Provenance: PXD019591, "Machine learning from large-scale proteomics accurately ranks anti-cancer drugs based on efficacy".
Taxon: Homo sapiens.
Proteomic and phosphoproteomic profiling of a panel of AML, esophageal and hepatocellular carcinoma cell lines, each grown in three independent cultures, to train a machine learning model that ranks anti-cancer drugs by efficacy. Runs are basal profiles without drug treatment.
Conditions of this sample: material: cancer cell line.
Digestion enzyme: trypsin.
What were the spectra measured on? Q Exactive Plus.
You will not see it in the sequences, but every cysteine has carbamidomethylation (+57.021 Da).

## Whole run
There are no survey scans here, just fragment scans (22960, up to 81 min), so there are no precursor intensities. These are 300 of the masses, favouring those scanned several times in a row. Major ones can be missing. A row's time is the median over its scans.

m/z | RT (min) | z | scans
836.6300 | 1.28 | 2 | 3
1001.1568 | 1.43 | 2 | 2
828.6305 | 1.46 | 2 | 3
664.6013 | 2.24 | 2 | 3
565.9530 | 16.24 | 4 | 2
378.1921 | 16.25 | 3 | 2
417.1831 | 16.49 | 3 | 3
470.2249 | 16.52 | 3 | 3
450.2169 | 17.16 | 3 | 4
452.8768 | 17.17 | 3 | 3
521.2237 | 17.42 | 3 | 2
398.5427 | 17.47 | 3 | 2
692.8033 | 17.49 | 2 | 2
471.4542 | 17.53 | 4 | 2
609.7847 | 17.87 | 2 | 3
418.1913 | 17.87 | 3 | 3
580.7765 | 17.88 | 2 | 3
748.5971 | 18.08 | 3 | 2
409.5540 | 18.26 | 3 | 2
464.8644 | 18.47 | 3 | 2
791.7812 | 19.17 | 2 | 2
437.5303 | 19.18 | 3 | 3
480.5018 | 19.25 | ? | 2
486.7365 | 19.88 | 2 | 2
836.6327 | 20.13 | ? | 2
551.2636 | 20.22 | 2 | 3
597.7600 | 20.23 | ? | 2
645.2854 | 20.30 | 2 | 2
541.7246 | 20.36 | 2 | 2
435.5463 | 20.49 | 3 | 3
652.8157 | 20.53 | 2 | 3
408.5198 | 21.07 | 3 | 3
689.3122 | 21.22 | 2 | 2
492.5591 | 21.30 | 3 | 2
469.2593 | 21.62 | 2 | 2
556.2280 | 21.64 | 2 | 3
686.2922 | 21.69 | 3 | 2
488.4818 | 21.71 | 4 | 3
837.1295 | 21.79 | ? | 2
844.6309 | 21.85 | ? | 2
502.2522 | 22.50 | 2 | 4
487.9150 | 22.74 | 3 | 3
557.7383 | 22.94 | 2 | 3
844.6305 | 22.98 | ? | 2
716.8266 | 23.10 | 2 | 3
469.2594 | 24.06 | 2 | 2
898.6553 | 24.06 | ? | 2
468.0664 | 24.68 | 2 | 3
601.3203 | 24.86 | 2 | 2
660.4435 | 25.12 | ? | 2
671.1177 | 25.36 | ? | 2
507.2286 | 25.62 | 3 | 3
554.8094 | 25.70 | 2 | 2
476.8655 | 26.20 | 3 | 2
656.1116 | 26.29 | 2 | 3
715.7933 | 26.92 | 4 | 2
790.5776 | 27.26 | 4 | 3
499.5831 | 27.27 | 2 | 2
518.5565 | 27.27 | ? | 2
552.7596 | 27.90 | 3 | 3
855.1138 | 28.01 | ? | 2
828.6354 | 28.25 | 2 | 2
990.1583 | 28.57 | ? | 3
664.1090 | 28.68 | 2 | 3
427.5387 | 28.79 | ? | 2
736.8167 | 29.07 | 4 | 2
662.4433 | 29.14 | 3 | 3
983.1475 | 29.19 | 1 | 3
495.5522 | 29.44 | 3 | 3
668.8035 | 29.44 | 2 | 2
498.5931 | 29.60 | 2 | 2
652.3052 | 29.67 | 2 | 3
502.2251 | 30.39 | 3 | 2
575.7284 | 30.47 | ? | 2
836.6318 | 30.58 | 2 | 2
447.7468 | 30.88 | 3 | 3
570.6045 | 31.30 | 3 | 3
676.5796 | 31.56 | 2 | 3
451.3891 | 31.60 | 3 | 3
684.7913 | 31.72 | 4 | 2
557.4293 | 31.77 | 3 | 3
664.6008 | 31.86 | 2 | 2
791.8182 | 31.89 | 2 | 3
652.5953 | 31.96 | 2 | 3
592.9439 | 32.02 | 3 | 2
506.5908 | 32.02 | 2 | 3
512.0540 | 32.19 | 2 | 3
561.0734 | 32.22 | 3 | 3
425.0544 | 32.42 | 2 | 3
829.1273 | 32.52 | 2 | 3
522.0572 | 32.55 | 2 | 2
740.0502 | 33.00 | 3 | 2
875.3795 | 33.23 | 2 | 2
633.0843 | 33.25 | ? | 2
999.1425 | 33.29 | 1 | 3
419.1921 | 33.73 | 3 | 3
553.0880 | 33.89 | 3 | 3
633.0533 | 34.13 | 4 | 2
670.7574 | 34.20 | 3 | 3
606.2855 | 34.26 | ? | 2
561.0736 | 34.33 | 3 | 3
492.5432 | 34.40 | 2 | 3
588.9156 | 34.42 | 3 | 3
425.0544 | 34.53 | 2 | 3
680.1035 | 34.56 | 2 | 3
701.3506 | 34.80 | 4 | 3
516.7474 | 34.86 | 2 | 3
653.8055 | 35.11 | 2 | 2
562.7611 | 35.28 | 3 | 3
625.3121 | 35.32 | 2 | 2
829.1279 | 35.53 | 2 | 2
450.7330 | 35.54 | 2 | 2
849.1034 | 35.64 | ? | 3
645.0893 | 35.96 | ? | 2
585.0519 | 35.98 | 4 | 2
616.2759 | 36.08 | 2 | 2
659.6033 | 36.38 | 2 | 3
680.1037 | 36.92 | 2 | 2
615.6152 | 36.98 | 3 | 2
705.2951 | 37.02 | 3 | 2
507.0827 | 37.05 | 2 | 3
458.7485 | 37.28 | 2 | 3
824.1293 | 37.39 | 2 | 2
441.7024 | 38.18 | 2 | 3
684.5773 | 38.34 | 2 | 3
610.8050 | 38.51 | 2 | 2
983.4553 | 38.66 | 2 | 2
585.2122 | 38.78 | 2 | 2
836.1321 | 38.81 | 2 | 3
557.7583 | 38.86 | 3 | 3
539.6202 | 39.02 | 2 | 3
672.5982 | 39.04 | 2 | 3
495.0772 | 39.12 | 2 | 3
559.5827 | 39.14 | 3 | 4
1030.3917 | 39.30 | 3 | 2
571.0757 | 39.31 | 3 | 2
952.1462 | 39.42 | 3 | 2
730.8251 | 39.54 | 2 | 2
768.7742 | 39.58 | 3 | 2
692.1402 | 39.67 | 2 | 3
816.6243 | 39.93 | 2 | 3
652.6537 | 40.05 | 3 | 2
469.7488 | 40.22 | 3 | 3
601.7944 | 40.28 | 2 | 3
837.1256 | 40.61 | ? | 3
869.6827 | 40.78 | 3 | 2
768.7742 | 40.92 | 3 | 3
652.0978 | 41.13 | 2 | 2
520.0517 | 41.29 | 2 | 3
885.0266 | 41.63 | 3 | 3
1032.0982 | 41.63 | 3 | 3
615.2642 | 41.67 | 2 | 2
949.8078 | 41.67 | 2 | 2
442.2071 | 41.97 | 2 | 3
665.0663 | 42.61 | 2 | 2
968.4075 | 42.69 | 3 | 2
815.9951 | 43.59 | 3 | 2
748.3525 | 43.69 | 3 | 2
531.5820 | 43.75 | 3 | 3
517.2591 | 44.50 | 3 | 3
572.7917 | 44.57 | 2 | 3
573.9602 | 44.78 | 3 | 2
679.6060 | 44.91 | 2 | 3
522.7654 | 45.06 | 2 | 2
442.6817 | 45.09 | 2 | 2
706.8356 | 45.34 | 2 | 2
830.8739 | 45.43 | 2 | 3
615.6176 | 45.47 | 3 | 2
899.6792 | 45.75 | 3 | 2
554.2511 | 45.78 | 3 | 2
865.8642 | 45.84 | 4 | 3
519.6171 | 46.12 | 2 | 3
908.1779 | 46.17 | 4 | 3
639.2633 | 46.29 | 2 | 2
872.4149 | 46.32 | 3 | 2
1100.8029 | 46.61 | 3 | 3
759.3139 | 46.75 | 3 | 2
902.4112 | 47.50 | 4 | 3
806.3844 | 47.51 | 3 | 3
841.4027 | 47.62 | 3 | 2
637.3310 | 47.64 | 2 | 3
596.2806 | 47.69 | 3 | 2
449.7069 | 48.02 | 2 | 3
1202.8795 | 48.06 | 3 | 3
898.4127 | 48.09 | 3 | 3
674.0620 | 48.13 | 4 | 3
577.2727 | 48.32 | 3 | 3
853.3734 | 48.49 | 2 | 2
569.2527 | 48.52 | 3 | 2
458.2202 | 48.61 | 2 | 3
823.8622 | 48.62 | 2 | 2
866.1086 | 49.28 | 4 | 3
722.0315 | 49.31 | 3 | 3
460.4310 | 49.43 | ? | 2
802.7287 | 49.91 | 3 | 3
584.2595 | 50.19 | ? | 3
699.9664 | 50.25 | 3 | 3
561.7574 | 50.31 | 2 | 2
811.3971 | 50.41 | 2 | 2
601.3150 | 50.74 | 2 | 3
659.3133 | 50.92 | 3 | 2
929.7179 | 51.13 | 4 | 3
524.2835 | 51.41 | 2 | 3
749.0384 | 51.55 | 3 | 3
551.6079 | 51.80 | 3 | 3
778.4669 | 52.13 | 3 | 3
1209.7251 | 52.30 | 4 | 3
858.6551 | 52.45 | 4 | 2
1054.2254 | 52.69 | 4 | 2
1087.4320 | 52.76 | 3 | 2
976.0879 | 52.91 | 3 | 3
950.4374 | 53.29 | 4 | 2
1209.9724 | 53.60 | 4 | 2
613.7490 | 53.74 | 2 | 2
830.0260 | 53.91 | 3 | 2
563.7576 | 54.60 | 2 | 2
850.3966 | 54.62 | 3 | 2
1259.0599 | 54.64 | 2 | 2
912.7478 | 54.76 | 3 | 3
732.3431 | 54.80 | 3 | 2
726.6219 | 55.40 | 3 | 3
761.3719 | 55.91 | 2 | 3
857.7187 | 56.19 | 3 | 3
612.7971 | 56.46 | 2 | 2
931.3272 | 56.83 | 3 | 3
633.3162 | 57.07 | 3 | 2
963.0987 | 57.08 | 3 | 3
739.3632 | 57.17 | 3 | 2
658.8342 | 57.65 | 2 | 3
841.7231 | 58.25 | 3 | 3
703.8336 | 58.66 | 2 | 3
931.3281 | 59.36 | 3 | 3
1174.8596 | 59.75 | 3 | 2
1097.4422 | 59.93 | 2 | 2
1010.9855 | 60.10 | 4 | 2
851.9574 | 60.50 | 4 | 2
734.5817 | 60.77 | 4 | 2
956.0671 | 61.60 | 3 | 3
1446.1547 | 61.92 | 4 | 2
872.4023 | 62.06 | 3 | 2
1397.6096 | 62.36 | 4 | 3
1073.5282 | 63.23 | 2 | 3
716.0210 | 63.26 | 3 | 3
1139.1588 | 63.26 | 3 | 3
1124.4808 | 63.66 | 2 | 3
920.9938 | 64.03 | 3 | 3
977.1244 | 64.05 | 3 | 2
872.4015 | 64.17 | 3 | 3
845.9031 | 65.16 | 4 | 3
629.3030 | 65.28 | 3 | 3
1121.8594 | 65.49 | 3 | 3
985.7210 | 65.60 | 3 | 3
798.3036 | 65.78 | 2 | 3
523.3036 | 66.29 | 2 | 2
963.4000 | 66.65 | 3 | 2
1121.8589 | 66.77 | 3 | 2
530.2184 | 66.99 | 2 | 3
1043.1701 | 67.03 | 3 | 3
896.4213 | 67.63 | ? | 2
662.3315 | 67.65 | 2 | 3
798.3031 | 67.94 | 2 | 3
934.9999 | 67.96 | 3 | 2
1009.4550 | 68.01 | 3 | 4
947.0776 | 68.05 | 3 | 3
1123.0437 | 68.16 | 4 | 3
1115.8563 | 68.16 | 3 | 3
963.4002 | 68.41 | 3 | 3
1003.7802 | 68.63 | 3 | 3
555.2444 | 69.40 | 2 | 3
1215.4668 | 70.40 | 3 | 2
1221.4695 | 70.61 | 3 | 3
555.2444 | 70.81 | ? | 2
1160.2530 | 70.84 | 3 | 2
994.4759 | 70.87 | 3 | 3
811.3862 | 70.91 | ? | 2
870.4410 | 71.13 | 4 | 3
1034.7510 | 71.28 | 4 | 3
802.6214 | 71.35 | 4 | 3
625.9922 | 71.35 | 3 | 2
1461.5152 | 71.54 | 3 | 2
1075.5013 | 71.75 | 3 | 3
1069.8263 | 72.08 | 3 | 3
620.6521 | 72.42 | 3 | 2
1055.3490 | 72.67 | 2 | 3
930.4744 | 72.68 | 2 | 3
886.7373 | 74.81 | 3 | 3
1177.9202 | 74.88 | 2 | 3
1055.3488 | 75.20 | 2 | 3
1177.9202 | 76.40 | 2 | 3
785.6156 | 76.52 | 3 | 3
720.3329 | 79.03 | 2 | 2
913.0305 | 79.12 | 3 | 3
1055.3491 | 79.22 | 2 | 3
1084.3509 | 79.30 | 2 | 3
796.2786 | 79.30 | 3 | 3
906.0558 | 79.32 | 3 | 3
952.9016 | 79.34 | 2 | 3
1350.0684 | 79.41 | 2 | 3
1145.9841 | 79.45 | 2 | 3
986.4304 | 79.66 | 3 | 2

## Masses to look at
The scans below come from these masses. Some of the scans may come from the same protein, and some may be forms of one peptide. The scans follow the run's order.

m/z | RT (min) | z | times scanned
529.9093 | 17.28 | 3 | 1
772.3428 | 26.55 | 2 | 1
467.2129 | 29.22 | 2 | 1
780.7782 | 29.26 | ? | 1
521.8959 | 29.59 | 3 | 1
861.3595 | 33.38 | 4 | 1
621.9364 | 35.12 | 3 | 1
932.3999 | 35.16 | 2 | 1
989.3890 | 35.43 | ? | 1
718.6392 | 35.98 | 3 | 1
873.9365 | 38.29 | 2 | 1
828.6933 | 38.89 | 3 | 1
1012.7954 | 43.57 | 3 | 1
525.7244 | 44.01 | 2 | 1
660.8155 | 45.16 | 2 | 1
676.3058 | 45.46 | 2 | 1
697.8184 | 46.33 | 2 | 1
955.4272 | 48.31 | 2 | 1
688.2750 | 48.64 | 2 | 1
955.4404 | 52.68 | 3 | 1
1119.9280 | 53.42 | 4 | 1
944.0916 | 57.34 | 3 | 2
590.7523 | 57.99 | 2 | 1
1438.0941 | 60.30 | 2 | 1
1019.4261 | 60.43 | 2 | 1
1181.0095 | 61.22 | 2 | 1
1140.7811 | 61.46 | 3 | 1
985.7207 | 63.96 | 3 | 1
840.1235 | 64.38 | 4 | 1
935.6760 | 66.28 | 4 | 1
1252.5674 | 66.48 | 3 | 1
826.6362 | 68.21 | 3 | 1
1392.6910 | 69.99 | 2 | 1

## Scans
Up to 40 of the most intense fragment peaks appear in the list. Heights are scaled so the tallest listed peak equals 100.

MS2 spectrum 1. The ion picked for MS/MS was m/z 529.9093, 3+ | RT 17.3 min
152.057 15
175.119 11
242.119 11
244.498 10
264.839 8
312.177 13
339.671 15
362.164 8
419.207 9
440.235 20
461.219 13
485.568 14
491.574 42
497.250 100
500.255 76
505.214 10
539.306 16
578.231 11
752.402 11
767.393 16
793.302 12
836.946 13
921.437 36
Best candidate: unassigned

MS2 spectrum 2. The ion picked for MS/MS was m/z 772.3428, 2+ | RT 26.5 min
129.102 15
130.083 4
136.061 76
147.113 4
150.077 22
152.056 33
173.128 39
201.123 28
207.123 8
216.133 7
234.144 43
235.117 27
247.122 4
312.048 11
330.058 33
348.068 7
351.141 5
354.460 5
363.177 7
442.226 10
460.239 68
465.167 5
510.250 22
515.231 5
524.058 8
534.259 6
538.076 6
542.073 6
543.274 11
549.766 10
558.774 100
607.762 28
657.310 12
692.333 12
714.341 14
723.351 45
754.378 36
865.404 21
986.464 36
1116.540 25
Best candidate: SLEPHQGPGT[+79.9663]PESK (99%)
Fragment matches: 129.10 y1-H2O; 147.11 y1; 173.13 a2; 201.12 b2; 207.12 int(PH-CO); 216.13 y2-H2O; 234.14 y2; 235.12 int(PH); 363.18 int(PHQ); 442.23 y4-H2O; 460.24 y4; 510.25 y10-H3PO4 2+; 543.27 y5-H3PO4; 558.77 y11-H3PO4 2+; 607.76 y11 2+; 692.33 b6; 723.35 precursor-H3PO4 2+; 986.46 b10-H3PO4; 1116.54 y11-H3PO4

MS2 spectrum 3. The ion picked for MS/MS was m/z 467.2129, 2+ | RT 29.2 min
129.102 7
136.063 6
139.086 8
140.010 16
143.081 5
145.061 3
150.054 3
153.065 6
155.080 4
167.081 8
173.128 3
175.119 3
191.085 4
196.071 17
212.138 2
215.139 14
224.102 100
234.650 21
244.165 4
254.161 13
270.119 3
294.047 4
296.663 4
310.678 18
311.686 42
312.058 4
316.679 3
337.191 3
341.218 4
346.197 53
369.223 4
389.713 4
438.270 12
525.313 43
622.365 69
Best candidate: GSS[+79.9663]PGPRPV (99%)
Fragment matches: 145.06 b2; 155.08 int(PG); 215.14 y2; 234.65 y4 2+; 254.16 int(PR); 294.05 b3-H2O; 311.69 y6 2+; 312.06 b3; 346.20 y7-H3PO4 2+; 389.71 y8-H3PO4 2+; 525.31 y5; 622.37 y6

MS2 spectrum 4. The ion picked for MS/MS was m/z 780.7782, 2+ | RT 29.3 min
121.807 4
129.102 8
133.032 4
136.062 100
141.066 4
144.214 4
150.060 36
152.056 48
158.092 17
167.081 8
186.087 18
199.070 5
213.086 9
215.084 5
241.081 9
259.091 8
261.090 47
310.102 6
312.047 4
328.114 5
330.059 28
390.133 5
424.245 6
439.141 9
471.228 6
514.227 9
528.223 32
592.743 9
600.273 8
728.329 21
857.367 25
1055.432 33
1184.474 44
Best candidate: NAEREQES[+79.9663]EEEM (99%)
Fragment matches: 150.06 y1; 158.09 a2; 186.09 b2; 241.08 int(EE-H2O); 259.09 int(EE); 261.09 y2-H2O; 390.13 y3-H2O; 471.23 b4; 528.22 b9-H3PO4 2+; 592.74 b10-H3PO4 2+; 600.27 b5; 728.33 b6; 857.37 b7; 1055.43 b9-H3PO4; 1184.47 b10-H3PO4

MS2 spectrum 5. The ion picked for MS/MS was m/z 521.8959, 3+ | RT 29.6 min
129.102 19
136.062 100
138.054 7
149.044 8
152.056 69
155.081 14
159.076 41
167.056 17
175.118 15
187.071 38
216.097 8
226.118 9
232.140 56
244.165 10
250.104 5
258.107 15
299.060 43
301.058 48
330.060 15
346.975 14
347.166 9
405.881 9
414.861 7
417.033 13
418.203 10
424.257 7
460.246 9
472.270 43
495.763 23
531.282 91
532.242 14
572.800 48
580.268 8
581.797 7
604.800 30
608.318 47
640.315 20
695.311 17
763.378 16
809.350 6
Best candidate: DAAM[+15.9949]AARPHS[+79.9663]IDGR (99%)
Fragment matches: 159.08 a2; 175.12 y1; 187.07 b2; 232.14 y2; 258.11 b3; 347.17 y3; 460.25 y4; 495.76 y9-H3PO4 2+; 531.28 y10-H3PO4 2+; 580.27 y10 2+; 604.80 y11-H3PO4 2+; 640.32 y12-H3PO4 2+; 763.38 y7-H3PO4

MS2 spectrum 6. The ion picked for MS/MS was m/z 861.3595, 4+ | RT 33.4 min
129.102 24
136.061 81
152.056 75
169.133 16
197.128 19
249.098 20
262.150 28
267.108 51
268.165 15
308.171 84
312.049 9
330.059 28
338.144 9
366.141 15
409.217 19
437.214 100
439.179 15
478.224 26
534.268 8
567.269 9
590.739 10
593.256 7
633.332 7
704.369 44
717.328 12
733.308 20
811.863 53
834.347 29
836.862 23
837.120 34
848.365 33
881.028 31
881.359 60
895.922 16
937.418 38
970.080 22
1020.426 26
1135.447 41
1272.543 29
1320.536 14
Best candidate: VAHEPVAPPEDKES[+79.9663]ESEAKVDGETAS[+79.9663]DSESR (65%); VAHEPVAPPEDKESES[+79.9663]EAKVDGETAS[+79.9663]DSESR (15%); other (20%)
Too few site-determining ions to place the modification firmly.
Fragment matches (first sequence): 169.13 int(PV-CO); 197.13 int(PV); 249.10 int(HE-H2O); 262.15 y2; 267.11 int(HE); 268.17 int(PVA); 308.17 b3; 338.14 int(AHE); 409.22 a4; 437.21 b4; 439.18 int(PPED); 478.22 y4; 534.27 b5; 593.26 y5; 633.33 b6; 704.37 b7; 717.33 y14-H3PO4 2+; 733.31 y7-H3PO4; 836.86 precursor-H3PO4 4+; 837.12 precursor-H3PO4 4+ M+1; 848.37 b15 2+; 1020.43 y10-H3PO4; 1135.45 y11-H3PO4

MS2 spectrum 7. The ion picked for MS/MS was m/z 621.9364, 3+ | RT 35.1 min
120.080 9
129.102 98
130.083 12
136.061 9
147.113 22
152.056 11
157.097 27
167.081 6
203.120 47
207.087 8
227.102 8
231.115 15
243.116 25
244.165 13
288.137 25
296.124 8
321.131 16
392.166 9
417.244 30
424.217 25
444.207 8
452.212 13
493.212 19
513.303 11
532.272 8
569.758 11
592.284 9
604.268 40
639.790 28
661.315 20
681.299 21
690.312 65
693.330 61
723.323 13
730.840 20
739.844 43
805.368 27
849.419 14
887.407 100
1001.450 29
Best candidate: GVMVTAS[+79.9663]HNPEEDNGVK (98%)
Fragment matches: 129.10 a2; 147.11 y1; 157.10 b2; 203.12 int(VM-CO); 227.10 int(PE); 231.12 int(VM); 288.14 b3; 417.24 y4; 444.21 y8 2+; 532.27 y5; 569.76 y10 2+; 604.27 y11-H3PO4 2+; 639.79 y12-H3PO4 2+; 661.32 y6; 690.31 y13-H3PO4 2+; 739.84 y14-H3PO4 2+; 805.37 y15-H3PO4 2+; 887.41 y8; 1001.45 y9

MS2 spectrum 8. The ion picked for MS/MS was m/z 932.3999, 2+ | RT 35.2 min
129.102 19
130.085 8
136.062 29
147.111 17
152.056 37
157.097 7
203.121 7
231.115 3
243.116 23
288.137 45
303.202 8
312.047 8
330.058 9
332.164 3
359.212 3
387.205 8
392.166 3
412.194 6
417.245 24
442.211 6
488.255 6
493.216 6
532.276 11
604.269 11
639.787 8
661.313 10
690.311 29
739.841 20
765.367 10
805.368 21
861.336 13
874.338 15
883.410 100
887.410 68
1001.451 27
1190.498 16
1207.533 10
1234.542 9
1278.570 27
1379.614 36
The same neutral mass as scan 7, at another charge and at about the same time. Shared peaks include that scan's b2, b3, y1, y4, y5, y6, y8 and y9.
Best candidate: GVMVTAS[+79.9663]HNPEEDNGVK (99%)
Fragment matches: 129.10 a2; 130.09 y1-NH3; 147.11 y1; 157.10 b2; 203.12 int(VM-CO); 231.12 int(VM); 288.14 b3; 303.20 y3; 332.16 int(MVT); 359.21 a4; 387.21 b4; 417.25 y4; 488.26 b5; 532.28 y5; 604.27 y11-H3PO4 2+; 639.79 y12-H3PO4 2+; 661.31 y6; 690.31 y13-H3PO4 2+; 739.84 y14-H3PO4 2+; 765.37 b8-H3PO4; 805.37 y15-H3PO4 2+; 883.41 precursor-H3PO4 2+; 887.41 y8; 1001.45 y9; 1207.53 y11-H3PO4; 1234.54 b12-H3PO4; 1278.57 y12-H3PO4; 1379.61 y13-H3PO4

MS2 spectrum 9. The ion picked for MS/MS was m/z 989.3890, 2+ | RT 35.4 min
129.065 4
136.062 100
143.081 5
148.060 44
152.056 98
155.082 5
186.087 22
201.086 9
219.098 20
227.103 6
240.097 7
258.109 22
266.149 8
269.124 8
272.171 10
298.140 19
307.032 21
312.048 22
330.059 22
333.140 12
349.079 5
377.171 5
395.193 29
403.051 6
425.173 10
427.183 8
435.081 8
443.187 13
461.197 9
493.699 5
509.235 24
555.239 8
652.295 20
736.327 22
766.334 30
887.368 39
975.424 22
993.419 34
Best candidate: AADPPAENSS[+79.9663]APEAEQGGAE (55%); AADPPAENS[+79.9663]SAPEAEQGGAE (35%)
Too few site-determining ions to place the modification firmly.
Fragment matches (first sequence): 143.08 b2; 148.06 y1; 186.09 int(GGA); 201.09 y2-H2O; 219.10 y2; 240.10 b3-H2O; 258.11 b3; 266.15 int(PPA); 298.14 int(PAE); 333.14 y4; 395.19 int(PPAE); 427.18 int(PEAE); 443.19 y5-H2O; 461.20 y5; 509.24 int(PPAEN); 555.24 int(PEAEQ); 652.30 b7; 766.33 b8; 887.37 y9; 993.42 b11-H3PO4

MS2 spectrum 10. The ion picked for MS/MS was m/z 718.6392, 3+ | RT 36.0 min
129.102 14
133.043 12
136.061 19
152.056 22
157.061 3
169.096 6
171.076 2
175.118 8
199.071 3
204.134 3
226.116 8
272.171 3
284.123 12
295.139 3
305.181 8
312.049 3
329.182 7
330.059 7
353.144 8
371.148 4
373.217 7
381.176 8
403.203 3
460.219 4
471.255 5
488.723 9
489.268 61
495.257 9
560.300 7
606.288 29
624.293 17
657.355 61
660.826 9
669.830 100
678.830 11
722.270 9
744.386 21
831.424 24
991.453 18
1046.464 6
Best candidate: ESIS[+79.9663]PQPADSACSSPAPSTGK (75%); ES[+79.9663]ISPQPADSACSSPAPSTGK (15%)
Too few site-determining ions to place the modification firmly.
Fragment matches (first sequence): 129.10 y1-H2O; 133.04 C(cam) immonium; 169.10 int(PA); 199.07 b2-H2O; 204.13 y2; 226.12 int(PQ); 284.12 int(PAD); 305.18 y3; 329.18 y7 2+; 471.26 y5-H2O; 489.27 y5; 560.30 y6; 624.29 b6-H3PO4; 657.36 y7; 722.27 b6; 744.39 y8; 831.42 y9; 991.45 y10

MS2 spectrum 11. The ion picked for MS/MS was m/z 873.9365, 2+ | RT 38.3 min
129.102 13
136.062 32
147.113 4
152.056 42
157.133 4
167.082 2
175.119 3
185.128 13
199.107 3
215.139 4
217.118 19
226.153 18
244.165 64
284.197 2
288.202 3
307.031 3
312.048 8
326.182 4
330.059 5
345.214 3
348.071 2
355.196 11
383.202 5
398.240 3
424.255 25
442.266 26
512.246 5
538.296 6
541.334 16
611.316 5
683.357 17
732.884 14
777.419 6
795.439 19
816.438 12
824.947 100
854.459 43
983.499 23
Best candidate: ALVGS[+79.9663]QKEPSEVPTPK (99%)
Fragment matches: 129.10 y1-H2O; 147.11 y1; 157.13 a2; 185.13 b2; 199.11 int(PT); 226.15 y2-H2O; 244.17 y2; 284.20 b3; 345.21 y3; 355.20 int(KEP); 424.26 y4-H2O; 442.27 y4; 538.30 b6-H3PO4; 541.33 y5; 683.36 y13-H3PO4 2+; 732.88 y14-H3PO4 2+; 795.44 b8-H3PO4; 824.95 precursor-H3PO4 2+; 854.46 y8; 983.50 y9

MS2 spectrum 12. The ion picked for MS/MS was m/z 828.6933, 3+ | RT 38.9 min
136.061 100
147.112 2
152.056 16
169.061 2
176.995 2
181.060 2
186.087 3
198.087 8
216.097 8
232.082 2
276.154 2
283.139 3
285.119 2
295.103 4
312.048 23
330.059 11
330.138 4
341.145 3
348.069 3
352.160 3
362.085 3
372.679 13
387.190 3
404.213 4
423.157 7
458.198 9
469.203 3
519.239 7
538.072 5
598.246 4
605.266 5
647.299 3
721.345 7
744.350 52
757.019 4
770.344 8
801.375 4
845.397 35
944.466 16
Best candidate: QGGSQPSSFS[+79.9663]PGQSQVTPQDQEK (60%); QGGSQPS[+79.9663]SFSPGQSQVTPQDQEK (20%); QGGSQPSS[+79.9663]FSPGQSQVTPQDQEK (20%)
Too few site-determining ions to place the modification firmly.
Fragment matches (first sequence): 147.11 y1; 169.06 b2-NH3; 186.09 b2; 198.09 int(SQ-H2O); 216.10 int(SQ); 276.15 y2; 283.14 int(PGQ); 330.14 b4; 341.15 int(PQD); 372.68 y6 2+; 387.19 y3-NH3; 404.21 y3; 458.20 b5; 469.20 int(PQDQ); 519.24 y4; 598.25 int(PQDQE); 647.30 y5; 721.35 y13 2+; 744.35 y6; 845.40 y7; 944.47 y8

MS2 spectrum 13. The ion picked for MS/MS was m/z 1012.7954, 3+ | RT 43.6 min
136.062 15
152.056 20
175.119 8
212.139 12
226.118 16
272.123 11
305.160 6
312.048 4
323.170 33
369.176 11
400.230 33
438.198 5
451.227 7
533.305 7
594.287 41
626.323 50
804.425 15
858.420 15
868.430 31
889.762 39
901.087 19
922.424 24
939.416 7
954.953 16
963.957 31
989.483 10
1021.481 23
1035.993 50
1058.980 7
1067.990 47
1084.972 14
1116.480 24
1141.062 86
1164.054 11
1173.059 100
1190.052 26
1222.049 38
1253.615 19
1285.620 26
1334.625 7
Best candidate: VGDPPQPLPEEPM[+15.9949]EVQGAERAS[+79.9663]PEPQR (90%)
Fragment matches: 175.12 y1; 226.12 int(PQ); 272.12 b3; 323.17 int(PPQ); 369.18 b4; 400.23 y3; 438.20 int(DPPQ); 533.31 int(PPQPL); 594.29 b6; 626.32 y5; 804.43 b8; 922.42 y24 3+; 939.42 y16 2+; 954.95 y17-H3PO4 2+; 1067.99 y19-H3PO4 2+; 1173.06 y21-H3PO4 2+; 1190.05 y21-CH4SO 2+; 1222.05 y21 2+; 1285.62 y23-H3PO4 2+

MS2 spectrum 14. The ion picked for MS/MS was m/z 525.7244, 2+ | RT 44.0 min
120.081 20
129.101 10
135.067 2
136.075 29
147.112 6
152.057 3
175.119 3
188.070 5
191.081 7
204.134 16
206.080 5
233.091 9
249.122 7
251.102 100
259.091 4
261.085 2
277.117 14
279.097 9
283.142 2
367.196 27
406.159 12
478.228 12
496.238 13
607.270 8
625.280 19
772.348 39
Best candidate: DYFEEYGK (99%)
Fragment matches: 120.08 F immonium; 129.10 y1-H2O; 136.08 Y immonium; 147.11 y1; 204.13 y2; 249.12 int(FE-CO); 251.10 a2; 259.09 int(EE); 261.09 b2-H2O; 277.12 int(FE); 279.10 b2; 367.20 y3; 406.16 int(FEE); 478.23 y4-H2O; 496.24 y4; 607.27 y5-H2O; 625.28 y5; 772.35 y6

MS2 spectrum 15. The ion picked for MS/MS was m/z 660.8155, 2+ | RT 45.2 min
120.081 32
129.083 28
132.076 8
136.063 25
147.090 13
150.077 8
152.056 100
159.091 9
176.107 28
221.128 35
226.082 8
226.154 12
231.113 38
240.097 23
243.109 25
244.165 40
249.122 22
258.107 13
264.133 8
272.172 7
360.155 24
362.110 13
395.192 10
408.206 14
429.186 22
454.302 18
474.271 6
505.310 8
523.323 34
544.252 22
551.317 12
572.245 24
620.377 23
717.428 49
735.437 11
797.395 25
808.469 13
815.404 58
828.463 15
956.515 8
Best candidate: FTEQPPS[+79.9663]PLPK (99%)
Fragment matches: 120.08 F immonium; 221.13 a2; 226.15 y2-H2O; 231.11 b2-H2O; 240.10 int(EQ-H2O); 244.17 y2; 249.12 b2; 258.11 int(EQ); 360.16 b3-H2O; 362.11 int(PPS[+79.9663]); 408.21 y7 2+; 454.30 y4; 523.32 y5-H3PO4; 572.25 int(PPS[+79.9663]PL); 620.38 y6-H3PO4; 717.43 y7-H3PO4; 797.40 y7-H2O; 815.40 y7

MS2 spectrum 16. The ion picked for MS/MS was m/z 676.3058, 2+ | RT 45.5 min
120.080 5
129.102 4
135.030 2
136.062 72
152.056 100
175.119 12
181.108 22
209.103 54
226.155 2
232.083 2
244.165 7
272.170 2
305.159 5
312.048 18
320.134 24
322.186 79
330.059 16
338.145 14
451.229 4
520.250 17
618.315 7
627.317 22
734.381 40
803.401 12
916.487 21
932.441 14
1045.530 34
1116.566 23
Best candidate: HAELS[+79.9663]PVTDFR (99%)
Fragment matches: 120.08 F immonium; 175.12 y1; 181.11 a2; 209.10 b2; 305.16 y2-NH3; 320.13 b3-H2O; 322.19 y2; 338.15 b3; 451.23 b4; 520.25 b5-H3PO4; 627.32 precursor-H3PO4 2+; 734.38 y6; 803.40 y7-H3PO4; 916.49 y8-H3PO4; 932.44 b9-H3PO4; 1045.53 y9-H3PO4; 1116.57 y10-H3PO4

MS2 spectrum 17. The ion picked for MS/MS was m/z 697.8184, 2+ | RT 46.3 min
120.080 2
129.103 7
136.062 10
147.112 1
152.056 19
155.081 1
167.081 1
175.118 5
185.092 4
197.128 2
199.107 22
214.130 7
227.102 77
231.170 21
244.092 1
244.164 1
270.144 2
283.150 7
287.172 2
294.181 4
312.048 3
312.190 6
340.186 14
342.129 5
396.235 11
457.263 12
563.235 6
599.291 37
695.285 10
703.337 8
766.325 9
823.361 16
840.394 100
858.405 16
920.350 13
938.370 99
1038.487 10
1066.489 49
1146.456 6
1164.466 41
Best candidate: RGS[+79.9663]LSNAGDPEIV (95%)
Fragment matches: 199.11 int(PE-CO); 214.13 b2; 227.10 int(PE); 231.17 y2; 244.09 int(AGD); 283.15 b3-H3PO4; 340.19 int(PEI); 342.13 int(DPE); 396.24 b4-H3PO4; 457.26 y4; 563.24 b5-H2O; 695.29 b6; 766.33 b7; 840.39 b9-H3PO4; 938.37 b9; 1066.49 b11-H3PO4; 1146.46 b11-H2O; 1164.47 b11

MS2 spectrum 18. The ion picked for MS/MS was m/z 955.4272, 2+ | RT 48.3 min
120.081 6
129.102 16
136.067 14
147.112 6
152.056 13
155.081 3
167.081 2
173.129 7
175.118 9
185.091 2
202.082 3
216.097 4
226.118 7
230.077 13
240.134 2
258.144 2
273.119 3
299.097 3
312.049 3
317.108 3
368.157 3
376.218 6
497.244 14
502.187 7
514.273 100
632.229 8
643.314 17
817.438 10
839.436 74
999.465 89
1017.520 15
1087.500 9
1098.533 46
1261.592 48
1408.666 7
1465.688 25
Best candidate: DNSQGFYVCPVEPQNR (99%)
Fragment matches: 120.08 F immonium; 175.12 y1; 202.08 a2; 216.10 int(SQ); 226.12 int(PQ); 230.08 b2; 273.12 int(SQG); 299.10 b3-H2O; 317.11 b3; 368.16 int(GFY); 497.24 y4-NH3; 502.19 b5; 514.27 y4; 632.23 b6-NH3; 643.31 y5; 839.44 y7; 999.47 y8; 1098.53 y9; 1261.59 y10; 1408.67 y11; 1465.69 y12

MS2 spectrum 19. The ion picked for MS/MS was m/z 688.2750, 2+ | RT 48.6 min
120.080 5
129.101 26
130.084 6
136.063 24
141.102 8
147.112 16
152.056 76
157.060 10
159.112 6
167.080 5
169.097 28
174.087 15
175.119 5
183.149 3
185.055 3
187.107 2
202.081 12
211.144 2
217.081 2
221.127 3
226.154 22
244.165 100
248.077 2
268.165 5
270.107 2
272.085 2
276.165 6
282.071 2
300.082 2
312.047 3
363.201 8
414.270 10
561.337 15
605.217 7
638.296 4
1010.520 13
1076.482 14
Best candidate: NSDS[+79.9663]DSEFGIPK (45%); NSDSDS[+79.9663]EFGIPK (40%)
Too few site-determining ions to place the modification firmly.
Fragment matches (first sequence): 120.08 F immonium; 129.10 y1-H2O; 130.08 y1-NH3; 147.11 y1; 174.09 a2; 183.15 int(IP-CO); 185.06 b2-NH3; 202.08 b2; 211.14 int(IP); 217.08 int(SE); 226.15 y2-H2O; 244.17 y2; 268.17 int(GIP); 300.08 b3-NH3; 414.27 y4; 561.34 y5; 1076.48 y10-H3PO4

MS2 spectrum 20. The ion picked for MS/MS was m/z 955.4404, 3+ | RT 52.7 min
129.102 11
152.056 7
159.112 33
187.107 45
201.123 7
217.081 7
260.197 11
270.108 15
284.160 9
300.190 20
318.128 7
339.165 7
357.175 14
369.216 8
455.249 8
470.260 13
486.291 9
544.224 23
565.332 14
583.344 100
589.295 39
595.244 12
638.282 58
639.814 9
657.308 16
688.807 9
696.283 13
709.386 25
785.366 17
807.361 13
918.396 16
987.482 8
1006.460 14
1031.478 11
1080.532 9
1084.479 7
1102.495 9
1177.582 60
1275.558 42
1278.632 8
Best candidate: SVISTPSTEEIQSETPGDAQGS[+79.9663]PPELK (90%)
Fragment matches: 129.10 y1-H2O; 159.11 a2; 187.11 b2; 201.12 int(IS); 217.08 int(SE); 260.20 y2; 270.11 int(PGD); 300.19 b3; 318.13 int(STE); 369.22 b4-H2O; 470.26 b5-H2O; 486.29 y4; 544.22 int(PSTEE); 565.33 y5-H2O; 583.34 y5; 589.30 y12-H3PO4 2+; 638.28 y12 2+; 639.81 y13-H3PO4 2+; 657.31 int(PSTEEI); 688.81 y13 2+; 709.39 y7-H3PO4; 807.36 y7; 918.40 y8-NH3; 1006.46 y9; 1031.48 b10; 1080.53 y11-H3PO4; 1177.58 y12-H3PO4; 1275.56 y12; 1278.63 y13-H3PO4

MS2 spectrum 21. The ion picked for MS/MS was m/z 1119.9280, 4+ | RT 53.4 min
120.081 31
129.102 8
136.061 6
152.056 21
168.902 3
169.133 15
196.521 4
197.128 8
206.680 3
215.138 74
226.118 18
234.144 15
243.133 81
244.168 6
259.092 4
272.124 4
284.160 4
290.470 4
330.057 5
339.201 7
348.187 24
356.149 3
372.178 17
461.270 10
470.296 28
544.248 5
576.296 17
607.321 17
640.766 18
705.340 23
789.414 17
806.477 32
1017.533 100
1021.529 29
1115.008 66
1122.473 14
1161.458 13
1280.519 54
Best candidate: IEEPVSMEMDNHMSDKDESCYDNAEAAFS[+79.9663]DDEEDLNSK (60%); other (40%)
Fragment matches: 120.08 F immonium; 129.10 y1-H2O; 169.13 int(PV-CO); 197.13 int(PV); 215.14 a2; 234.14 y2; 243.13 b2; 259.09 int(EE); 272.12 int(AEA); 284.16 int(PVS); 348.19 y3; 372.18 b3; 461.27 y4; 576.30 y5; 640.77 y11-H3PO4 2+; 705.34 y6; 1280.52 y11-H3PO4

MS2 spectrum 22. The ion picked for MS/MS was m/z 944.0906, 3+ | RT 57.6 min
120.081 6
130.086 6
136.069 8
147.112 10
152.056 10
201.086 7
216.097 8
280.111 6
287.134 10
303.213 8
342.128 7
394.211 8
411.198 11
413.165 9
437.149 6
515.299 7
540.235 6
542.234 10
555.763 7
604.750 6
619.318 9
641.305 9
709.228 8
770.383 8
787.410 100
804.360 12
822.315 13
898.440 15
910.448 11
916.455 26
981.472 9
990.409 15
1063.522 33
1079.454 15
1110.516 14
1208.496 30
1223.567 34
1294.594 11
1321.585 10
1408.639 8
Best candidate: AY[+79.9663]HEQLSVAEITNACFEPANQMVK (60%); AYHEQLS[+79.9663]VAEITNACFEPANQMVK (35%)
Too few site-determining ions to place the modification firmly.
Fragment matches (first sequence): 120.08 F immonium; 130.09 y1-NH3; 147.11 y1; 201.09 int(AE); 216.10 int(TN); 287.13 int(TNA); 394.21 y7 2+; 411.20 int(PANQ); 437.15 int(CFE); 540.24 b9 2+; 542.23 int(PANQM); 604.75 b10 2+; 619.32 y5; 641.31 int(PANQMV); 709.23 b5; 770.38 y7-NH3; 787.41 y7; 804.36 b14 2+; 822.32 b6; 898.44 y8-H2O; 916.46 y8; 990.41 b8-H2O; 1063.52 y9; 1079.45 b9; 1208.50 b10; 1223.57 y10; 1294.59 y11; 1321.59 b11; 1408.64 y12

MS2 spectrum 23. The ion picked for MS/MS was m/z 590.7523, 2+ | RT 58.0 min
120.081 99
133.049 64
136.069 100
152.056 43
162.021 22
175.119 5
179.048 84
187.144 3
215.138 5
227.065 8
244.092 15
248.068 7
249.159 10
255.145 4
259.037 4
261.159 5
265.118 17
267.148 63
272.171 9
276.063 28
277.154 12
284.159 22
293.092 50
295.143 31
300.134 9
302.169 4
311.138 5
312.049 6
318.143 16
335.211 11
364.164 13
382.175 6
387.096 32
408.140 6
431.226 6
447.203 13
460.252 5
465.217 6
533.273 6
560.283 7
Best candidate: unassigned

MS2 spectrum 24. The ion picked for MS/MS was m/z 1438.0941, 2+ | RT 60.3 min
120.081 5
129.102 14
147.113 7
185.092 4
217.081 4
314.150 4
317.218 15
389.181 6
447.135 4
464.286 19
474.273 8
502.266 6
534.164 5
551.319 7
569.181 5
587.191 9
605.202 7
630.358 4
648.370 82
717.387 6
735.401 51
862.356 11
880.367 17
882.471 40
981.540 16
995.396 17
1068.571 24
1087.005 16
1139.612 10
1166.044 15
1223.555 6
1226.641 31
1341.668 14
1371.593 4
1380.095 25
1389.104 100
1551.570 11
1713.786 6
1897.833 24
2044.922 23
Best candidate: SEDDSAKFDS[+79.9663]NEEDSASVFSPSFGLK (99%)
Fragment matches: 120.08 F immonium; 129.10 y1-H2O; 147.11 y1; 185.09 int(SP); 217.08 b2; 317.22 y3; 389.18 int(PSFG); 447.14 b4; 464.29 y4; 502.27 int(PSFGL); 534.16 b5; 551.32 y5; 587.19 b6-H2O; 605.20 b6; 630.36 y6-H2O; 648.37 y6; 717.39 y7-H2O; 735.40 y7; 862.36 b8-H2O; 880.37 b8; 882.47 y8; 981.54 y9; 995.40 b9; 1068.57 y10; 1087.01 y20-H3PO4 2+; 1139.61 y11; 1166.04 y22-H3PO4 2+; 1223.56 y23-H3PO4 2+; 1226.64 y12; 1341.67 y13; 1389.10 precursor-H3PO4 2+; 1551.57 b14-H3PO4; 1713.79 y16; 1897.83 y18-H3PO4; 2044.92 y19-H3PO4

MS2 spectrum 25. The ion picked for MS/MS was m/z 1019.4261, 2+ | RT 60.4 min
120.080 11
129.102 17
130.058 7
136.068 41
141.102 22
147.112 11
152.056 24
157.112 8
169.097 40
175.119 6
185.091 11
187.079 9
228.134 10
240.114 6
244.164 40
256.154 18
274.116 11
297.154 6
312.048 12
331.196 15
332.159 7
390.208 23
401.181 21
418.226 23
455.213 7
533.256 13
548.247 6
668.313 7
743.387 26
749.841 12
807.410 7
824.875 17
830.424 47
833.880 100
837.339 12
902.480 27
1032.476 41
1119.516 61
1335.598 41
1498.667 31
Best candidate: WSPAYS[+79.9663]FSSDSPLDSSPK (98%)
Fragment matches: 120.08 F immonium; 129.10 y1-H2O; 141.10 int(PA-CO); 147.11 y1; 169.10 int(PA); 185.09 int(SP); 244.16 y2; 274.12 b2; 331.20 y3; 332.16 int(PAY); 418.23 y4; 533.26 y5; 743.39 y7; 749.84 y14-H3PO4 2+; 830.42 y8; 833.88 y16-H3PO4 2+; 1032.48 y10; 1119.52 y11; 1335.60 y13-H3PO4; 1498.67 y14-H3PO4

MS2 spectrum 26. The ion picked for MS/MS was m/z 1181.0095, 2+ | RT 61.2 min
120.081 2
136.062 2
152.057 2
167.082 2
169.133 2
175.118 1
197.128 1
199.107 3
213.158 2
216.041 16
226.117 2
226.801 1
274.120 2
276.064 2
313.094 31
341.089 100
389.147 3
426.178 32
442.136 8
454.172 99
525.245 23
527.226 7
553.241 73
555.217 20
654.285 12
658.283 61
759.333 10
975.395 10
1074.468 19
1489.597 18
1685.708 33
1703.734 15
Best candidate: LCDFGSASHVADNDITPY[+79.9663]LVS (85%); other (15%)
Fragment matches: 120.08 F immonium; 216.04 Y(ph) immonium; 274.12 b2; 389.15 b3; 442.14 int(TPY[+79.9663]); 454.17 int(PY[+79.9663]L); 553.24 int(PY[+79.9663]LV); 555.22 int(ITPY[+79.9663]); 658.28 y5; 759.33 y6; 975.40 b9; 1074.47 b10; 1489.60 b14; 1685.71 b16-H2O; 1703.73 b16

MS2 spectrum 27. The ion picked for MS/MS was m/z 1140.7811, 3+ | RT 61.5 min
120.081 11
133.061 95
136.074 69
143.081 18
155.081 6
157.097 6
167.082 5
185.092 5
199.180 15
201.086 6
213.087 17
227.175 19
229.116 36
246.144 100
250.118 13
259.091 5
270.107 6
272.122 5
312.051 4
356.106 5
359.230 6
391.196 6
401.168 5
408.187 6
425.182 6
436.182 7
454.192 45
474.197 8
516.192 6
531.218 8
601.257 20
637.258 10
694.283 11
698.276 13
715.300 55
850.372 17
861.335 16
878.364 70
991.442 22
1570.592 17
Best candidate: AAEEDETQNQHDDSSSDSGT[+79.9663]PSGPDFNYILN (35%); AAEEDETQNQHDDSSSDSGTPS[+79.9663]GPDFNYILN (20%); AAEEDETQNQHDDSSSDS[+79.9663]GTPSGPDFNYILN (10%); AAEEDETQNQHDDSSS[+79.9663]DSGTPSGPDFNYILN (10%); other (25%)
Too few site-determining ions to place the modification firmly.
Fragment matches (first sequence): 120.08 F immonium; 133.06 y1; 136.07 Y immonium; 143.08 b2; 155.08 int(GP); 157.10 int(PS-CO); 167.08 int(PS-H2O); 185.09 int(PS); 199.18 int(IL-CO); 201.09 int(AE); 213.09 int(PD); 227.18 int(IL); 229.12 y2-NH3; 246.14 y2; 259.09 int(EE); 270.11 int(GPD); 272.12 b3; 359.23 y3; 391.20 int(NYI); 401.17 b4; 425.18 int(FNY); 454.19 int(PSGPD); 474.20 int(PDFN); 516.19 b5; 601.26 int(PSGPDF); 637.26 int(PDFNY); 1570.59 b14

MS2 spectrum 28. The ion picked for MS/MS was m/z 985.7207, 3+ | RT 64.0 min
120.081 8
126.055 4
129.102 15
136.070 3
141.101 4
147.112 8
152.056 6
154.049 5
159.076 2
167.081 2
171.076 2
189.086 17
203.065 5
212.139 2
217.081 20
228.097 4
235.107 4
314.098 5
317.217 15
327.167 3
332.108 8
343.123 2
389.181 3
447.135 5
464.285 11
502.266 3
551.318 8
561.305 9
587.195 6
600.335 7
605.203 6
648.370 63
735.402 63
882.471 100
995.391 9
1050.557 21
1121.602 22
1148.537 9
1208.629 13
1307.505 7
Relative to scan 24, this peptide measures about 79.97 Da heavier. Shared peaks include scan 24's b9, y1, y3, y4, y5, y6, y7 and y8. Shifted by that mass: that scan's y10 to 1148.54.
Best candidate: SEDDSAKFDS[+79.9663]NEEDSAS[+79.9663]VFSPSFGLK (98%)
Fragment matches: 120.08 F immonium; 129.10 y1-H2O; 147.11 y1; 159.08 int(SA); 189.09 a2; 203.07 int(DS); 217.08 b2; 235.11 int(FS); 314.10 b3-H2O; 317.22 y3; 332.11 b3; 389.18 int(PSFG); 447.14 b4; 464.29 y4; 502.27 int(PSFGL); 551.32 y5; 561.31 y11-H3PO4 2+; 587.20 b6-H2O; 605.20 b6; 648.37 y6; 735.40 y7; 882.47 y8; 995.39 b9; 1050.56 y10-H3PO4; 1121.60 y11-H3PO4; 1148.54 y10; 1208.63 y12-H3PO4; 1307.51 b12-H3PO4

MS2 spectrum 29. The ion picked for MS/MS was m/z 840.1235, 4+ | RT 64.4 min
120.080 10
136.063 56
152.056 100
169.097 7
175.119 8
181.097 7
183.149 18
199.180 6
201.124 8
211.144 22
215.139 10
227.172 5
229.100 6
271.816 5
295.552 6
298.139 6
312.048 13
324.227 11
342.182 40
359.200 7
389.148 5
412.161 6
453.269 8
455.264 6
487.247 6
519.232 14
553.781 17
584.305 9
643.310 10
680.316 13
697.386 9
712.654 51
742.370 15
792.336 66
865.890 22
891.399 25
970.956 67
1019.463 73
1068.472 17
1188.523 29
Best candidate: MPLLELGGETT[+79.9663]PPLSTERS[+79.9663]PEAVGSECPSR (45%); MPLLELGGETT[+79.9663]PPLS[+79.9663]TERSPEAVGSECPSR (15%); MPLLELGGET[+79.9663]TPPLSTERS[+79.9663]PEAVGSECPSR (15%); MPLLELGGETT[+79.9663]PPLST[+79.9663]ERSPEAVGSECPSR (10%); other (15%)
Too few site-determining ions to place the modification firmly.
Fragment matches (first sequence): 175.12 y1; 183.15 int(PL-CO); 199.18 int(LL-CO); 201.12 int(LS); 211.14 int(PL); 227.17 int(LL); 229.10 b2; 298.14 int(PEA); 324.23 int(PLL); 342.18 b3; 359.20 y3; 453.27 int(PLLE); 455.26 b4; 519.23 y4; 584.31 b5; 697.39 b6; 712.65 y19 3+; 792.34 y7; 865.89 y16-H3PO4 2+; 891.40 y8; 970.96 y18-H3PO4 2+; 1068.47 y19 2+; 1188.52 y11

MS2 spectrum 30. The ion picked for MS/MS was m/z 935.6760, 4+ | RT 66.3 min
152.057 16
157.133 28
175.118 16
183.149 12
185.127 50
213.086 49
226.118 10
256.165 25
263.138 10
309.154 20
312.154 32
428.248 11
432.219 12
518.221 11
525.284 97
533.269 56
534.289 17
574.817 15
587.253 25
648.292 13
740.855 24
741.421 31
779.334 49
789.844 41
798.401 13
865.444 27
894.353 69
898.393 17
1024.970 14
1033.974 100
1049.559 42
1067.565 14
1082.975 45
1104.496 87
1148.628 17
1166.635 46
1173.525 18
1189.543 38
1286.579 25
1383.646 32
Best candidate: LAALKDEPQTVPDVPSFGES[+79.9663]PPLS[+79.9663]PIDMDTQER (75%); LAALKDEPQTVPDVPS[+79.9663]FGESPPLS[+79.9663]PIDMDTQER (25%)
Too few site-determining ions to place the modification firmly.
Fragment matches (first sequence): 157.13 a2; 175.12 y1; 185.13 b2; 213.09 int(PD); 226.12 int(PQ); 256.17 b3; 312.15 int(VPD); 428.25 int(ALKD); 432.22 y3; 518.22 int(PSFGE); 525.28 b10-H2O 2+; 533.27 y4; 534.29 b10 2+; 574.82 b11-H2O 2+; 648.29 y5; 740.86 y13-H3PO4 2+; 779.33 y6; 789.84 y13 2+; 894.35 y7; 1049.56 b10-H2O; 1067.57 b10; 1082.98 y19-H3PO4 2+; 1104.50 y9; 1148.63 b11-H2O; 1166.64 b11; 1173.53 y10-H3PO4; 1383.65 y12-H3PO4

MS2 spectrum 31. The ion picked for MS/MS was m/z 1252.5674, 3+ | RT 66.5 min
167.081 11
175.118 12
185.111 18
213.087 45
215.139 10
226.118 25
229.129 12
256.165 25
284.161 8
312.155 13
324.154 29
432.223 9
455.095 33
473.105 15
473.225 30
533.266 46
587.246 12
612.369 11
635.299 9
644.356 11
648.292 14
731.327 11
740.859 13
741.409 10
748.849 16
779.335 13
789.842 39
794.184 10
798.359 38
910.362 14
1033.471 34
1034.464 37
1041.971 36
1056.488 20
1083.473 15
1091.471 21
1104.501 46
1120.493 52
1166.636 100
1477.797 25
Best candidate: LAALKDEPQTVPDVPSFGES[+79.9663]PPLS[+79.9663]PIDM[+15.9949]DTQER (70%); LAALKDEPQTVPDVPS[+79.9663]FGESPPLS[+79.9663]PIDM[+15.9949]DTQER (15%)
Too few site-determining ions to place the modification firmly.
Fragment matches (first sequence): 175.12 y1; 256.17 b3; 284.16 int(VPS); 312.16 int(VPD); 432.22 y3; 533.27 y4; 612.37 b6; 648.29 y5; 731.33 y6-CH4SO; 741.41 b7; 748.85 y13-H3PO4 2+; 910.36 y7; 1056.49 y9-CH4SO; 1120.49 y9; 1166.64 b11; 1477.80 b14

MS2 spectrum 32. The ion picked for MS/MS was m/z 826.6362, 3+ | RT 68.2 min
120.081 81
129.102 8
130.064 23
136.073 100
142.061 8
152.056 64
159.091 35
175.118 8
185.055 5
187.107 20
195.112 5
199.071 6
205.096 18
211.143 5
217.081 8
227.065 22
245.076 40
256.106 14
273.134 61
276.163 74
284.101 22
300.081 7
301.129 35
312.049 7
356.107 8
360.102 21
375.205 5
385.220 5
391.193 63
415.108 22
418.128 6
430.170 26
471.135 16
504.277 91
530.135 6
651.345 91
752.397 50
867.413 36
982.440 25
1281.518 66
Best candidate: NWEDEDFYDS[+79.9663]DDDTFLDRT (95%)
Fragment matches: 120.08 F immonium; 136.07 Y immonium; 159.09 W immonium; 199.07 int(DT-H2O); 217.08 int(DT); 227.07 int(ED-H2O); 245.08 int(ED); 273.13 a2; 276.16 y2; 284.10 b2-NH3; 301.13 b2; 360.10 int(DED); 385.22 int(LDR); 391.19 y3; 430.17 b3; 504.28 y4; 651.35 y5; 752.40 y6; 867.41 y7; 982.44 y8; 1281.52 y11-H3PO4

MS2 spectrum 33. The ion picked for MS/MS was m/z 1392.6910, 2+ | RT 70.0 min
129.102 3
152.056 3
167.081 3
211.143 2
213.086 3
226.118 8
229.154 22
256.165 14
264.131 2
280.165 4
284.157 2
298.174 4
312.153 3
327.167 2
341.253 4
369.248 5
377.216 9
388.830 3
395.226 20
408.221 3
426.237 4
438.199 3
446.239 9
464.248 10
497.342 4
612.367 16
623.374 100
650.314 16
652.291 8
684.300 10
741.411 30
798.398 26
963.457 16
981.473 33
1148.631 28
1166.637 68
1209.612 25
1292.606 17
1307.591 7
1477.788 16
Best candidate: LAALKDEPQTVPDVPSFGES[+79.9663]PPLSPI (70%); LAALKDEPQTVPDVPS[+79.9663]FGESPPLSPI (20%)
Too few site-determining ions to place the modification firmly.
Fragment matches (first sequence): 211.14 y2-H2O; 213.09 int(PD); 226.12 int(PQ); 229.15 y2; 256.17 b3; 284.16 int(VPS); 298.17 y3-H2O; 312.15 int(VPD); 327.17 int(PQT); 341.25 a4; 369.25 b4; 395.23 int(PPLS); 497.34 b5; 612.37 b6; 623.37 y6; 741.41 b7; 1148.63 b11-H2O; 1166.64 b11; 1209.61 y12-H3PO4; 1307.59 y12; 1477.79 b14

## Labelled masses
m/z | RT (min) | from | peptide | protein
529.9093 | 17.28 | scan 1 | unlabelled | -
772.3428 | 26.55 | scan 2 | SLEPHQGPGT[+79.9663]PESK | NUMA1
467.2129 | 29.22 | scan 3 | GSS[+79.9663]PGPRPV | CHAF1B
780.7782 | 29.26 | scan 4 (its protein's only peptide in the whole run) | NAEREQES[+79.9663]EEEM | TMEM45A (rests on one peptide)
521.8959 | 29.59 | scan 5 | DAAM[+15.9949]AARPHS[+79.9663]IDGR | HNRNPA2B1
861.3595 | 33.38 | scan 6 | VAHEPVAPPEDKES[+79.9663]ESEAKVDGETAS[+79.9663]DSESR (site uncertain) | CDS2
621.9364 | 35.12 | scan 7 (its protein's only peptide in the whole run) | GVMVTAS[+79.9663]HNPEEDNGVK | PGM3 (rests on one peptide)
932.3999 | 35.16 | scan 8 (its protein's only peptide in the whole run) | GVMVTAS[+79.9663]HNPEEDNGVK | PGM3 (rests on one peptide)
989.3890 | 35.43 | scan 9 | AADPPAENSS[+79.9663]APEAEQGGAE (site uncertain) | YBX1
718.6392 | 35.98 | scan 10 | ESIS[+79.9663]PQPADSACSSPAPSTGK (site uncertain) | SENP6
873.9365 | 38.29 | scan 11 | ALVGS[+79.9663]QKEPSEVPTPK | HMGA1
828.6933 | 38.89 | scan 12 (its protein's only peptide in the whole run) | QGGSQPSSFS[+79.9663]PGQSQVTPQDQEK (site uncertain) | CSTF2T (rests on one peptide)
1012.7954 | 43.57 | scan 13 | VGDPPQPLPEEPM[+15.9949]EVQGAERAS[+79.9663]PEPQR | BAG6
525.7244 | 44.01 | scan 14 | DYFEEYGK | HNRNPA2B1
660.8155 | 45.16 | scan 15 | FTEQPPS[+79.9663]PLPK | TMEM131
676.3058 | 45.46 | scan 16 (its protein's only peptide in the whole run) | HAELS[+79.9663]PVTDFR | U2AF1 (rests on one peptide)
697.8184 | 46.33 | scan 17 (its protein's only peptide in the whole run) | RGS[+79.9663]LSNAGDPEIV | NRDC (rests on one peptide)
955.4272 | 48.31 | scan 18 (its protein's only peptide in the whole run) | DNSQGFYVCPVEPQNR | PSAT1 (rests on one peptide)
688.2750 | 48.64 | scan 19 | NSDS[+79.9663]DSEFGIPK (site uncertain) | TOP2B
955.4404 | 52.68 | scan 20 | SVISTPSTEEIQSETPGDAQGS[+79.9663]PPELK | CHAF1B
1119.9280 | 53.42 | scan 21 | IEEPVSMEMDNHMSDKDESCYDNAEAAFS[+79.9663]DDEEDLNSK (uncertain) | INTS3, if the peptide is right
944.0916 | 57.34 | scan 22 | AY[+79.9663]HEQLSVAEITNACFEPANQMVK (site uncertain) | TUBA1B (or a close relative)
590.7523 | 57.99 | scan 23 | unlabelled | -
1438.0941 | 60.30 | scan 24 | SEDDSAKFDS[+79.9663]NEEDSASVFSPSFGLK | TOP2B
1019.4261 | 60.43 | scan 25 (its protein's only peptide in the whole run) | WSPAYS[+79.9663]FSSDSPLDSSPK | DAGLB (rests on one peptide)
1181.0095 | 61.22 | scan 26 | LCDFGSASHVADNDITPY[+79.9663]LVS | PRP4K
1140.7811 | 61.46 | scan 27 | AAEEDETQNQHDDSSSDSGT[+79.9663]PSGPDFNYILN (only a guess) | TOP2B, if the peptide is right
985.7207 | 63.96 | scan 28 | SEDDSAKFDS[+79.9663]NEEDSAS[+79.9663]VFSPSFGLK | TOP2B
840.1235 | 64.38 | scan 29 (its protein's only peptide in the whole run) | MPLLELGGETT[+79.9663]PPLSTERS[+79.9663]PEAVGSECPSR (site uncertain) | CRYBG1 (rests on one peptide)
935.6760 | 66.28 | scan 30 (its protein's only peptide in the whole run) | LAALKDEPQTVPDVPSFGES[+79.9663]PPLS[+79.9663]PIDMDTQER (site uncertain) | JUND (rests on one peptide)
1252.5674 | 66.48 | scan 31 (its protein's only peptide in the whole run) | LAALKDEPQTVPDVPSFGES[+79.9663]PPLS[+79.9663]PIDM[+15.9949]DTQER (site uncertain) | JUND (rests on one peptide)
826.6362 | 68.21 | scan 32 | NWEDEDFYDS[+79.9663]DDDTFLDRT | SLC4A1AP
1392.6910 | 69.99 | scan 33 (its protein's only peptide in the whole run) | LAALKDEPQTVPDVPSFGES[+79.9663]PPLSPI (site uncertain) | JUND (rests on one peptide)

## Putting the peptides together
- Scans 3 and 20: 2 peptides of Chromatin assembly factor 1 subunit B (CHAF1B, Q13112). These scans cover residues 408-416 and 517-543 of its 559 residues.
- Scans 5 and 14: 2 peptides of Heterogeneous nuclear ribonucleoproteins A2/B1 (HNRNPA2B1, P22626). These scans cover residues 76-89 and 130-137 of its 353 residues.
- Scans 19, 24 and 28: 2 peptides of DNA topoisomerase 2-beta (TOP2B, Q02880). These scans cover residues 1457-1482 and 1521-1532 of its 1626 residues. Scan 27 may belong here too.
- Scans 30, 31 and 33: 2 peptides of Transcription factor JunD (JUND, P17535). These scans cover residues 236-268 of its 347 residues.